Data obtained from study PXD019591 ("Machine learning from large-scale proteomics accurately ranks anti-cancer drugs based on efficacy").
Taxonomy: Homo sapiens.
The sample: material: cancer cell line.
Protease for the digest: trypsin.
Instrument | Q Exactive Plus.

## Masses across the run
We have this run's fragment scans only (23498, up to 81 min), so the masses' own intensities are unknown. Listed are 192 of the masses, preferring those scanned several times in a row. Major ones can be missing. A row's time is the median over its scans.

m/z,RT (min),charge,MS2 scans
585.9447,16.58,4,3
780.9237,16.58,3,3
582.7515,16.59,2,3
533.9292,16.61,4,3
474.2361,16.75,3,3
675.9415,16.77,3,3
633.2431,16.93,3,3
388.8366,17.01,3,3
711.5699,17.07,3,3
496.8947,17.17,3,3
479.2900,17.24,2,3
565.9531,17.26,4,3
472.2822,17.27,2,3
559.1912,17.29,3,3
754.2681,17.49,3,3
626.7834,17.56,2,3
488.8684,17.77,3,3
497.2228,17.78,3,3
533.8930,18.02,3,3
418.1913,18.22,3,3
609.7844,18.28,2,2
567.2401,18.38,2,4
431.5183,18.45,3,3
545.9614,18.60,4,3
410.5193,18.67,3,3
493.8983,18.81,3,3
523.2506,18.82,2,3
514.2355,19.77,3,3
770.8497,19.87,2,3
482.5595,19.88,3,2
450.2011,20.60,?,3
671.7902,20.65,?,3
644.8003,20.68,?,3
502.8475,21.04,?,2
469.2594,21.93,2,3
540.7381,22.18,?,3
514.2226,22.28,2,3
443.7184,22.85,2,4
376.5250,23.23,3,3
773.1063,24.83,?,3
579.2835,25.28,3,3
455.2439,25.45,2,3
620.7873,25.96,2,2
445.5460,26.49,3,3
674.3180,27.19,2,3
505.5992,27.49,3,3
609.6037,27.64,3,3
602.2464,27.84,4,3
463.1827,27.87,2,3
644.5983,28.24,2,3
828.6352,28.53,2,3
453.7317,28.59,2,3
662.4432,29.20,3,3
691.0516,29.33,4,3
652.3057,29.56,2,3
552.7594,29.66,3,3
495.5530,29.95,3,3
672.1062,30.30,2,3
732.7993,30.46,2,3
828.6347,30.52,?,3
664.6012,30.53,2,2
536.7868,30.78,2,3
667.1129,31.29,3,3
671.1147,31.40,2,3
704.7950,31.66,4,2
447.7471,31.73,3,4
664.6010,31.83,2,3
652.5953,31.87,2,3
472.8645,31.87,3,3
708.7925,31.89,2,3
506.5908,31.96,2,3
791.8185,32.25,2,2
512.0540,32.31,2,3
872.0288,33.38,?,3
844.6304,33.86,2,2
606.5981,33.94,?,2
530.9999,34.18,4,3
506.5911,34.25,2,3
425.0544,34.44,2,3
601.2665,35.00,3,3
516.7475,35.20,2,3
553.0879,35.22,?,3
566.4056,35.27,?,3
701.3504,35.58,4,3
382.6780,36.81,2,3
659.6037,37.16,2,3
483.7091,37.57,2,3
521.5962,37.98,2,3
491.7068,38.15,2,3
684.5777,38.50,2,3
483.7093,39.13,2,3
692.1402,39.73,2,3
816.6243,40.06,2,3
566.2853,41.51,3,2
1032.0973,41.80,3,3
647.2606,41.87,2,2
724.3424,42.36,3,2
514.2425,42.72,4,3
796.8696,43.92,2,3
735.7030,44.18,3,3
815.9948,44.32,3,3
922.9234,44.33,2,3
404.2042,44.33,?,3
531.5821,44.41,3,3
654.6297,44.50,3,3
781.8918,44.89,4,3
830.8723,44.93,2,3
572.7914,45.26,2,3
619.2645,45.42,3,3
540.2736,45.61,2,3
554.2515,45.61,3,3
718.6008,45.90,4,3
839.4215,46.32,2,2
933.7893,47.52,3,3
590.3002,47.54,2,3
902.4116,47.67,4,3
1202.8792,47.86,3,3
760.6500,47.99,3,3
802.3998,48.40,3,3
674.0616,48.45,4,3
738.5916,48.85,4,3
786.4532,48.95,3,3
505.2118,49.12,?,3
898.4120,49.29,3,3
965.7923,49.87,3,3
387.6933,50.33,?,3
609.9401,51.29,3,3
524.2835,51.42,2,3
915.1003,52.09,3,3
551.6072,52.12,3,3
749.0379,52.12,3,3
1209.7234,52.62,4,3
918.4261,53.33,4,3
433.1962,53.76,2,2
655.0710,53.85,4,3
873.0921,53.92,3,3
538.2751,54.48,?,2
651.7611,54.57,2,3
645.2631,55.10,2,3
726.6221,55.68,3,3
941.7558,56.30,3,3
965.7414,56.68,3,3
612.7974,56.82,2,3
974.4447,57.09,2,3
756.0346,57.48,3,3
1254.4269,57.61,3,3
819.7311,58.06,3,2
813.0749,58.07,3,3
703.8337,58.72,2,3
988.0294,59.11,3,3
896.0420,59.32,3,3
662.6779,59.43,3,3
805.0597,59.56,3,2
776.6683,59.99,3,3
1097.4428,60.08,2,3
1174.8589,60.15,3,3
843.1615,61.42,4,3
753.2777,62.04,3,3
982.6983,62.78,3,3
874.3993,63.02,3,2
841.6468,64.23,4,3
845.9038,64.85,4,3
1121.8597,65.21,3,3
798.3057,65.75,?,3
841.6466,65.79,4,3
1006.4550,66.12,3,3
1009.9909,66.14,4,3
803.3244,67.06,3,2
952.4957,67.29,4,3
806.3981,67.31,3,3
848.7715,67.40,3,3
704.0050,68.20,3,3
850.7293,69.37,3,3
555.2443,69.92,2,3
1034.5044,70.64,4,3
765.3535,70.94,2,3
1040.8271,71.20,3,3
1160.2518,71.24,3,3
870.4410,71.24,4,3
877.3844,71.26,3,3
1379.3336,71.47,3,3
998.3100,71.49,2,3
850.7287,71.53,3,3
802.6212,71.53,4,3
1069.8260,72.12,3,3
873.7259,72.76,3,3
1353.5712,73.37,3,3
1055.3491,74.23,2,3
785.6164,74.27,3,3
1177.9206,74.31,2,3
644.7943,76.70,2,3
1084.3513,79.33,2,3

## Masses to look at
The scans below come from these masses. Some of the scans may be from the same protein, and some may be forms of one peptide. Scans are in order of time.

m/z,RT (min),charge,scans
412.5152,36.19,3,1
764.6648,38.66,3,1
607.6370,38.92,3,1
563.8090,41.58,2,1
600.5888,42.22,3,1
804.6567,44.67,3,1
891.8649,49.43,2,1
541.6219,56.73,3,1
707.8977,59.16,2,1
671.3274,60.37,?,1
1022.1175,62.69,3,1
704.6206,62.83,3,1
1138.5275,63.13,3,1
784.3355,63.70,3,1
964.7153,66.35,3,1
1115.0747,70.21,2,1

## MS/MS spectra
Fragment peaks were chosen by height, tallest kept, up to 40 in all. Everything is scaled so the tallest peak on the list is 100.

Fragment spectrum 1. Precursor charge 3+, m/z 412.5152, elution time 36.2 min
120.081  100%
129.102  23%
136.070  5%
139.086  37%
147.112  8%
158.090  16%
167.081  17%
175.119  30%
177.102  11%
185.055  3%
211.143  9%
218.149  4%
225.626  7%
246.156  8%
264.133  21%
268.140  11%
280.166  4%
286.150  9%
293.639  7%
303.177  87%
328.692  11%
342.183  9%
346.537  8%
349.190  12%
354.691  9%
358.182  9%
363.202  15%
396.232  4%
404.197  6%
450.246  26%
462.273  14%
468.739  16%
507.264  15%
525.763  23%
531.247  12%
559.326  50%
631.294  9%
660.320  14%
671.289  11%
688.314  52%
Fragment matches:
175.119,y1
246.156,y2
303.177,y3
450.246,y4
225.626,y4 2+
507.264,y5
358.182,b3
158.090,y1-NH3
286.150,y3-NH3
468.739,y9-H3PO4 2+
525.763,y10-H3PO4 2+
185.055,b2-NH3
631.294,b6-H3PO4
688.314,b7-H3PO4
120.081,immonium F
ID: SNRFS(+79.97)GGFGAR
Confidence: secure
Alternative assignments: none in contention

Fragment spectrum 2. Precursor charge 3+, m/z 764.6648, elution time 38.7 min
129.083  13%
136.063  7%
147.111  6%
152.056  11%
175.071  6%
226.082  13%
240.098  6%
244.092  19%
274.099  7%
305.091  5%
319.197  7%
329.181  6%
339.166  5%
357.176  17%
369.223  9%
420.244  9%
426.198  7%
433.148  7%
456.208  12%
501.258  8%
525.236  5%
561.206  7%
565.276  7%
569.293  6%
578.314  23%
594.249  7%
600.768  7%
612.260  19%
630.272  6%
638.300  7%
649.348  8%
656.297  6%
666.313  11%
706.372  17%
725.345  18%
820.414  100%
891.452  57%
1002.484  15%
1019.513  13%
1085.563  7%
Fragment matches:
147.111,y1
319.197,y3
420.244,y4
578.314,y6
649.348,y7
706.372,y8
820.414,y10
891.452,y11
1019.513,y12
175.071,b2
1002.484,y12-NH3
501.258,y12-H2O 2+
244.092,b3-H3PO4
357.176,b4-H3PO4
630.272,b7-H3PO4
305.091,int C(+57.02)GS
433.148,int C(+57.02)GSQ
ID: SSS(+79.97)ISGEIC(+57.02)GSQQAGGGAGTTTAK
Confidence: uncertain
Alternative assignments: SSSIS(+79.97)GEIC(+57.02)GSQQAGGGAGTTTAK, outside chance; SSSISGEIC(+57.02)GS(+79.97)QQAGGGAGTTTAK, outside chance; SS(+79.97)SISGEIC(+57.02)GSQQAGGGAGTTTAK, outside chance

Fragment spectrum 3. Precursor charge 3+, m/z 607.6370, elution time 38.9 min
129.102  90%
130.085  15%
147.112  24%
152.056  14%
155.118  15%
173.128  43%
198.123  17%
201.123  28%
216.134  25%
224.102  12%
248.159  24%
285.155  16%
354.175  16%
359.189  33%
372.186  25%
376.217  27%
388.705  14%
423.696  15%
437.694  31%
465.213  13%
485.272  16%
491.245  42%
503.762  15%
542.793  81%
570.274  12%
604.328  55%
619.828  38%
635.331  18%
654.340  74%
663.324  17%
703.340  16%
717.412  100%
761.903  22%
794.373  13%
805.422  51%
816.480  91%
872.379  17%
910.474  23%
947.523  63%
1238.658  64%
Fragment matches:
147.112,y1
248.159,y2
376.217,y3
491.245,y4
604.328,y5
717.412,y6
816.480,y7
947.523,y8
542.793,y9 2+
1238.658,y11
619.828,y11 2+
201.123,b2
437.694,b8 2+
129.102,y1-H2O
130.085,y1-NH3
359.189,y3-NH3
654.340,y12-H3PO4 2+
761.903,y14-H3PO4 2+
805.422,y15-H3PO4 2+
485.272,b5-H3PO4
388.705,b8-H3PO4 2+
503.762,b10-H3PO4 2+
173.128,a2
198.123,int SK-H2O
216.134,int SK
635.331,int PGHMVI
ID: ISSKS(+79.97)PGHMVILDQTK
Confidence: secure
Alternative assignments: none in contention

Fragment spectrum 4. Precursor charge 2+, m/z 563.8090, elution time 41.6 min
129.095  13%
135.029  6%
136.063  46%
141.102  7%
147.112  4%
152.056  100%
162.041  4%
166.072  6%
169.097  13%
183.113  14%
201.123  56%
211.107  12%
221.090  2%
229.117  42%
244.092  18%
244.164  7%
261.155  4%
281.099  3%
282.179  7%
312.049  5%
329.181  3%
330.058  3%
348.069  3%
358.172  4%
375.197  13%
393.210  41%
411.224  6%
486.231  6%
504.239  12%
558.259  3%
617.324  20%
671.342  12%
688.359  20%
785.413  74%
Fragment matches:
147.112,y1
261.155,y2
375.197,y3
504.239,y4
617.324,y5
688.359,y6
785.413,y7
393.210,y7 2+
229.117,b2
358.172,y3-NH3
486.231,y4-H2O
211.107,b2-H2O
201.123,a2
141.102,int PA-CO
169.097,int PA
244.092,int EN
282.179,int LPA
411.224,int PALE
ID: EVLPALENNK
Confidence: secure
Alternative assignments: none in contention

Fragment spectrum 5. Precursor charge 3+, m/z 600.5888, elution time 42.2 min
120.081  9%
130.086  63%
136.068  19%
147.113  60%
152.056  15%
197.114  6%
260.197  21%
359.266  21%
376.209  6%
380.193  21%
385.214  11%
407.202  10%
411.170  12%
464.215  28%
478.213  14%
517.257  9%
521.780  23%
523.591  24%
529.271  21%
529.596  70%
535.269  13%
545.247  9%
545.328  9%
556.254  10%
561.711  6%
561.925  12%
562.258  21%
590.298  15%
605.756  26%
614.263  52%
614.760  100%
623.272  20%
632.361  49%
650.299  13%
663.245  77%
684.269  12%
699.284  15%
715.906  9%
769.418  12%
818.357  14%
Fragment matches:
147.113,y1
260.197,y2
359.266,y3
545.328,y5
632.361,y6
769.418,y7
385.214,y7 2+
130.086,y1-NH3
376.209,y7-H2O 2+
590.298,y11-H3PO4 2+
120.081,immonium F
ID: QNS(+79.97)LHGS(+79.97)FHSADVLK
Confidence: secure
Alternative assignments: none in contention

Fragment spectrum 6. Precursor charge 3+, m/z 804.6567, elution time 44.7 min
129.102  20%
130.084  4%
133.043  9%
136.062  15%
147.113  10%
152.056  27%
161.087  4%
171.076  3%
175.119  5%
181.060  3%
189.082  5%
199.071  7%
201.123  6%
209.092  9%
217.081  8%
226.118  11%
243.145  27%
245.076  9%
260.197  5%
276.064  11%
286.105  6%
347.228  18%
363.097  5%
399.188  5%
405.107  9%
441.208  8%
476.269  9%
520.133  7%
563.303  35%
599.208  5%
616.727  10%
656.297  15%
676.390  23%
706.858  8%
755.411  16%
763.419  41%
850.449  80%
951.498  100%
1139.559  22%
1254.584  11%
Fragment matches:
147.113,y1
260.197,y2
347.228,y3
476.269,y4
563.303,y5
676.390,y6
763.419,y7
850.449,y8
951.498,y9
1139.559,y11
1254.584,y12
243.145,b2
129.102,y1-H2O
130.084,y1-NH3
226.118,b2-NH3
441.208,b4-H3PO4
656.297,b6-H3PO4
616.727,b11-H3PO4 2+
199.071,int ES-H2O
201.123,int SL
217.081,int ES
245.076,int DE
276.064,int C(+57.02)D
405.107,int C(+57.02)DE
520.133,int C(+57.02)DED
133.043,immonium C(cam)
ID: NKS(+79.97)ESQC(+57.02)DEDGMTSSLSESLK
Confidence: favoured
Alternative assignments: NKSES(+79.97)QC(+57.02)DEDGMTSSLSESLK, outside chance

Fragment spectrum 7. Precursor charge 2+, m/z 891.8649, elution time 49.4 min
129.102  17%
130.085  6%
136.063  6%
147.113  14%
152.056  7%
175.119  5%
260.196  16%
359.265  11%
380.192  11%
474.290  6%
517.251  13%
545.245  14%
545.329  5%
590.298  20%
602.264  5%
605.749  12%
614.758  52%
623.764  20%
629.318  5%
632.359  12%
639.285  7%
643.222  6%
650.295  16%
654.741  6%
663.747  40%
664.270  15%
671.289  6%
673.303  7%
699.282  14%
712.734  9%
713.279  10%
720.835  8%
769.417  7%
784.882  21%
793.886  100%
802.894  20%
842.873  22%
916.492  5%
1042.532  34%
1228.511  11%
Relative to scan 5, the neutral mass is about 17.03 Da lighter. Shared peaks include scan 5's y1, y2, y3, y5, y6 and y7.
Fragment matches:
147.113,y1
260.196,y2
359.265,y3
474.290,y4
545.329,y5
632.359,y6
769.417,y7
916.492,y8
639.285,y11 2+
643.222,b5
712.734,b12 2+
129.102,y1-H2O
130.085,y1-NH3
1042.532,y10-H3PO4
590.298,y11-H3PO4 2+
545.245,b5-H3PO4
602.264,b6-H3PO4
663.747,b12-H3PO4 2+
713.279,b13-H3PO4 2+
842.873,p-H3PO4 2+
ID: (-17.03)-QNS(+79.97)LHGS(+79.97)FHSADVLK
Confidence: secure
Alternative assignments: none in contention

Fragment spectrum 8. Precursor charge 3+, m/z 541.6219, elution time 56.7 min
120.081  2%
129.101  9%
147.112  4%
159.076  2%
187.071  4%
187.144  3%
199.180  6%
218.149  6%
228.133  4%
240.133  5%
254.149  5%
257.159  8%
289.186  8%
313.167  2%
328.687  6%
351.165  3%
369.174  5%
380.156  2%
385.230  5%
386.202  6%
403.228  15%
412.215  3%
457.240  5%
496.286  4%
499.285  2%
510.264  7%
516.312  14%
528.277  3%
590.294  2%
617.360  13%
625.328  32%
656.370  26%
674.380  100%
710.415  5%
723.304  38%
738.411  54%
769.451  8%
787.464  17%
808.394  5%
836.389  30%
Fragment matches:
147.112,y1
218.149,y2
289.186,y3
403.228,y4
516.312,y5
617.360,y6
674.380,y7
787.464,y8
257.159,b2
723.304,b6
836.389,b7
129.101,y1-H2O
386.202,y4-NH3
499.285,y5-NH3
656.370,y7-H2O
328.687,y7-H2O 2+
769.451,y8-H2O
385.230,y8-H2O 2+
240.133,b2-NH3
120.081,b2-H2O 2+
496.286,b5-H3PO4
625.328,b6-H3PO4
313.167,b6-H3PO4 2+
738.411,b7-H3PO4
808.394,a7
159.076,int GT
187.071,int GE
228.133,int LN
ID: KQS(+79.97)LGELIGTLNAAK
Confidence: secure
Alternative assignments: none in contention

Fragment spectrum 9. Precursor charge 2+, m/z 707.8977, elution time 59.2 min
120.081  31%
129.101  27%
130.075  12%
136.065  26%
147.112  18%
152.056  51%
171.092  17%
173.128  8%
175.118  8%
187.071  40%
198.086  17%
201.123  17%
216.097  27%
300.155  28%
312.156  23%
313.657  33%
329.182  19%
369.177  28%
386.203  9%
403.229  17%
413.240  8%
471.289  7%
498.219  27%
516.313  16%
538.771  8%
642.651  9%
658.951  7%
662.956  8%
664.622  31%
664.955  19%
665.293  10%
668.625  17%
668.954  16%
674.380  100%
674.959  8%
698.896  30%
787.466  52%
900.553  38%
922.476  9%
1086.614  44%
Relative to scan 8, the neutral mass is about 208.06 Da lighter. Recurring here: scan 8's y1, y4, y5, y7 and y8.
Fragment matches:
147.112,y1
403.229,y4
516.313,y5
674.380,y7
787.466,y8
900.553,y9
1086.614,y11
216.097,b2
329.182,b3
386.203,b4
129.101,y1-H2O
201.123,y2-NH3
198.086,b2-H2O
312.156,b3-NH3
369.177,b4-NH3
498.219,b5-NH3
698.896,p-H2O 2+
187.071,int GE
300.155,int LGE
413.240,int LGEL
ID: QSLGELIGTLNAAK
Confidence: secure
Alternative assignments: none in contention

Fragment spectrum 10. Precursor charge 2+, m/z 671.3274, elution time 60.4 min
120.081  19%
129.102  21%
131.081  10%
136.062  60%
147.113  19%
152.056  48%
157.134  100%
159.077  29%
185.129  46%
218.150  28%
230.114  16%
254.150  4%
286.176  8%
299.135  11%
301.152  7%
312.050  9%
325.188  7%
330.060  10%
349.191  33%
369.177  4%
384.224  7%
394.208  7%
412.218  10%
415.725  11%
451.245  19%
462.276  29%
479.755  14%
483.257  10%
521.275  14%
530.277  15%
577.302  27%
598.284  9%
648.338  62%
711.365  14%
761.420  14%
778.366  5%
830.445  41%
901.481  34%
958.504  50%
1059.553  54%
Fragment matches:
147.113,y1
218.150,y2
349.191,y3
462.276,y4
577.302,y5
648.338,y6
761.420,y7
185.129,b2
286.176,b3
129.102,y1-H2O
830.445,y8-H3PO4
415.725,y8-H3PO4 2+
901.481,y9-H3PO4
451.245,y9-H3PO4 2+
958.504,y10-H3PO4
479.755,y10-H3PO4 2+
1059.553,y11-H3PO4
530.277,y11-H3PO4 2+
325.188,b4-H2O
483.257,b6-H3PO4
157.134,a2
131.081,int TG-CO
159.077,int TG
230.114,int TGA
ID: AITGAS(+79.97)LADIMAK
Confidence: secure
Alternative assignments: none in contention

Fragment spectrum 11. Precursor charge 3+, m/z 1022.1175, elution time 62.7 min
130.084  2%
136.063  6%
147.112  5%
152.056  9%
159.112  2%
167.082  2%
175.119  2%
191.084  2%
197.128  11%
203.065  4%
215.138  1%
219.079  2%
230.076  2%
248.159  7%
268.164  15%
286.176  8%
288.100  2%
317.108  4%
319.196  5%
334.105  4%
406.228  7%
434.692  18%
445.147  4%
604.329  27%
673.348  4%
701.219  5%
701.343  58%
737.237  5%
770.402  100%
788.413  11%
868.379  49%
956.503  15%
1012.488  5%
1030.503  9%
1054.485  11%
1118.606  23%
Fragment matches:
147.112,y1
248.159,y2
319.196,y3
406.228,y4
604.329,y6
868.379,y8
434.692,y8 2+
1054.485,y10
215.138,b2
286.176,b3
1030.503,b10
130.084,y1-NH3
673.348,y7-H3PO4
770.402,y8-H3PO4
956.503,y10-H3PO4
197.128,b2-H2O
268.164,b3-H2O
1012.488,b10-H2O
191.084,int SM-CO
203.065,int DS
219.079,int SM
230.076,int ND
317.108,int NDS
334.105,int SMD
ID: LTALNDSSLDLSMDSDNSMSVPS(+79.97)PTSATK
Confidence: probable
Alternative assignments: none in contention

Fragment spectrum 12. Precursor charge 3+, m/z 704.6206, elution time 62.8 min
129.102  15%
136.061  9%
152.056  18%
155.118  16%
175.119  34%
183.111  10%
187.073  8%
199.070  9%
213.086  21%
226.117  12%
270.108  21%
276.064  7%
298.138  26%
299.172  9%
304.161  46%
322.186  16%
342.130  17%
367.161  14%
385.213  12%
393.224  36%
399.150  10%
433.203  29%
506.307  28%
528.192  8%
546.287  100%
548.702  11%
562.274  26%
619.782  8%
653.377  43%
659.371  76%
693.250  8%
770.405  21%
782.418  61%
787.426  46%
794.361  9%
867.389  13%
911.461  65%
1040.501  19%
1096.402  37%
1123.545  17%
Fragment matches:
175.119,y1
304.161,y2
433.203,y3
546.287,y4
659.371,y5
787.426,y6
770.405,y6-NH3
385.213,y6-H2O 2+
867.389,y14-H3PO4 2+
183.111,b2-H3PO4
298.138,b3-H3PO4
693.250,b6-H3PO4
1096.402,b9-H3PO4
548.702,b9-H3PO4 2+
276.064,int C(+57.02)D
ID: S(+79.97)LDS(+79.97)LDKC(+57.02)DMQILEER
Confidence: secure
Alternative assignments: none in contention

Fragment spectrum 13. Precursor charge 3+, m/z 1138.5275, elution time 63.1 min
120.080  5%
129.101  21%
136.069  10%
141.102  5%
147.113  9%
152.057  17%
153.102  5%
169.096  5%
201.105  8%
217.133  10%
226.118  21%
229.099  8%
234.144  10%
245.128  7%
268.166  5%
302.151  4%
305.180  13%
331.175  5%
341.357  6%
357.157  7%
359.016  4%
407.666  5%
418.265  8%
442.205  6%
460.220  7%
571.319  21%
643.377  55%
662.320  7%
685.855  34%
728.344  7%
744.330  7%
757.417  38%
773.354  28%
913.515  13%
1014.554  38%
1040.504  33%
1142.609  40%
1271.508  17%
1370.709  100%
Fragment matches:
147.113,y1
234.144,y2
305.180,y3
418.265,y4
643.377,y6
757.417,y7
913.515,y9
1014.554,y10
1142.609,y12
1370.709,y14
685.855,y14 2+
302.151,b3
460.220,b5
1271.508,b12
129.101,y1-H2O
442.205,b5-H2O
744.330,b8-H3PO4
201.105,int PM-CO
217.133,int PF-CO
226.118,int QP
229.099,int PM
245.128,int PF
357.157,int QPM
120.080,immonium F
ID: MGITGNTS(+79.97)PFGQPFSQAGGQPMGATGVNPQLASK
Confidence: favoured
Alternative assignments: MGITGNT(+79.97)SPFGQPFSQAGGQPMGATGVNPQLASK, outside chance

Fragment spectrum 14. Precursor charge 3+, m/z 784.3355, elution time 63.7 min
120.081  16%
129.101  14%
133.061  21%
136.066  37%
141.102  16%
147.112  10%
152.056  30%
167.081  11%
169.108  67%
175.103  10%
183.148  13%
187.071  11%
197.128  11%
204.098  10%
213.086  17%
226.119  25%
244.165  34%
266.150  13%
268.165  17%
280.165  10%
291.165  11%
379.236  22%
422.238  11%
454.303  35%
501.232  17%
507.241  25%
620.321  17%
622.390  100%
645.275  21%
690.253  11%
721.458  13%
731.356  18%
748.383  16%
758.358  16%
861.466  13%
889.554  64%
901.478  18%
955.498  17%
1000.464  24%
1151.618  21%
Fragment matches:
147.112,y1
291.165,y3
507.241,y5
620.321,y6
748.383,y7
861.466,y8
129.101,y1-H2O
731.356,y7-NH3
120.081,immonium F
ID: MSSFDAS(+79.97)LPDMNNLQISEGSK
Confidence: uncertain
Alternative assignments: MS(+79.97)SFDASLPDMNNLQISEGSK, outside chance; MSS(+79.97)FDASLPDMNNLQISEGSK, outside chance

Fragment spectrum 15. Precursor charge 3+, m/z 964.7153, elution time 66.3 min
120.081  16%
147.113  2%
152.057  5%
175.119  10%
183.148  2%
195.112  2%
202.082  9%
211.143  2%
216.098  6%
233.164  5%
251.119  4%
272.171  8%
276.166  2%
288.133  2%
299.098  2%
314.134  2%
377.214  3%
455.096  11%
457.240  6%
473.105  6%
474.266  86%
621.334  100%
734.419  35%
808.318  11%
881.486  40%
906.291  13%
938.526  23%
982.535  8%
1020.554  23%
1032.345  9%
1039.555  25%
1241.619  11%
Fragment matches:
175.119,y1
276.166,y2
377.214,y3
474.266,y4
621.334,y5
734.419,y6
881.486,y7
982.535,y8
1039.555,y9
1241.619,y11
457.240,y4-NH3
906.291,b8-H3PO4
202.082,int NS
216.098,int TN
120.081,immonium F
ID: (-17.03)-QGS(+79.97)RES(+79.97)TDGSTNSNSSDGTFIFPTTR
Confidence: outside chance
Alternative assignments: (-17.03)-QGS(+79.97)REST(+79.97)DGSTNSNSSDGTFIFPTTR, outside chance; (-17.03)-QGSRES(+79.97)T(+79.97)DGSTNSNSSDGTFIFPTTR, outside chance; (-17.03)-QGS(+79.97)RESTDGSTNSNS(+79.97)SDGTFIFPTTR, outside chance

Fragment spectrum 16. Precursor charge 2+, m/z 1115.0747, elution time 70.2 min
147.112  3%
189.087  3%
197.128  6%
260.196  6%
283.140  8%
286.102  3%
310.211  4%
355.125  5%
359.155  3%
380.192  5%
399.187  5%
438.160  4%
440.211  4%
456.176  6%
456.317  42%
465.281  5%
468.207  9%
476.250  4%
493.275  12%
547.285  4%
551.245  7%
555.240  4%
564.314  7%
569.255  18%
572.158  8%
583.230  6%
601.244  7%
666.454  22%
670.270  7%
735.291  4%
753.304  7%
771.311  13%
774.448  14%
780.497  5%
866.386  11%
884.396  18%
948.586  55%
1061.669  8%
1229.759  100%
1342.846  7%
Fragment matches:
147.112,y1
260.196,y2
456.317,y4
666.454,y6
780.497,y7
948.586,y9
1061.669,y10
1229.759,y12
1342.846,y13
189.087,b2
572.158,b5
359.155,b4-H3PO4
197.128,int PV
283.140,int PAN
310.211,int IPV
380.192,int PANP
493.275,int PANPI
564.314,int PALPAN
ID: TSS(+79.97)TDLSDIPALPANPIPVIK
Confidence: uncertain
Alternative assignments: TSST(+79.97)DLSDIPALPANPIPVIK, outside chance; TSSTDLS(+79.97)DIPALPANPIPVIK, outside chance; TS(+79.97)STDLSDIPALPANPIPVIK, outside chance

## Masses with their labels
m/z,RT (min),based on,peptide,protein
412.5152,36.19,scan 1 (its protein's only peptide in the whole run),SNRFS(+79.97)GGFGAR,DDX3Y (rests on one peptide)
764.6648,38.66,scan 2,SSS(+79.97)ISGEIC(+57.02)GSQQAGGGAGTTTAK (site uncertain),RIMS3
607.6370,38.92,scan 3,ISSKS(+79.97)PGHMVILDQTK,SLTM
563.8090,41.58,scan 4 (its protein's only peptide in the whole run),EVLPALENNK,PFDN2 (rests on one peptide)
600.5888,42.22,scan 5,QNS(+79.97)LHGS(+79.97)FHSADVLK,BMP2K
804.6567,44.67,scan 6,NKS(+79.97)ESQC(+57.02)DEDGMTSSLSESLK (site uncertain),TSC1
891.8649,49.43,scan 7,(-17.03)-QNS(+79.97)LHGS(+79.97)FHSADVLK,BMP2K
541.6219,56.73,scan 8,KQS(+79.97)LGELIGTLNAAK,TPI1
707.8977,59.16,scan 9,QSLGELIGTLNAAK,TPI1
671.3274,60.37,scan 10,AITGAS(+79.97)LADIMAK,RPL24
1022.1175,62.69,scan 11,LTALNDSSLDLSMDSDNSMSVPS(+79.97)PTSATK,PAPOLA
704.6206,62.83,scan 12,S(+79.97)LDS(+79.97)LDKC(+57.02)DMQILEER,FRY
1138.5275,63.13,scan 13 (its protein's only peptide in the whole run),MGITGNTS(+79.97)PFGQPFSQAGGQPMGATGVNPQLASK (site uncertain),CREBBP (rests on one peptide)
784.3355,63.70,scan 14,MSSFDAS(+79.97)LPDMNNLQISEGSK (site uncertain),FRY
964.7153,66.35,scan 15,(-17.03)-QGS(+79.97)RES(+79.97)TDGSTNSNSSDGTFIFPTTR (only a guess),"RIMS3, if the peptide is right"
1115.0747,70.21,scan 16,TSS(+79.97)TDLSDIPALPANPIPVIK (site uncertain),PAPOLA

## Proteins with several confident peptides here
- Scans 8 and 9: 2 peptides of Triosephosphate isomerase (TPI1, P60174). These scans cover residues 19-33 of its 249 residues.
- Scans 11 and 16: 2 peptides of Poly(A) polymerase alpha (PAPOLA, P51003). These scans cover residues 515-543 and 716-736 of its 745 residues.
- Scans 12 and 14: 2 peptides of Protein furry homolog (FRY, Q5TBA9). These scans cover residues 2487-2502 and 2573-2593 of its 3013 residues.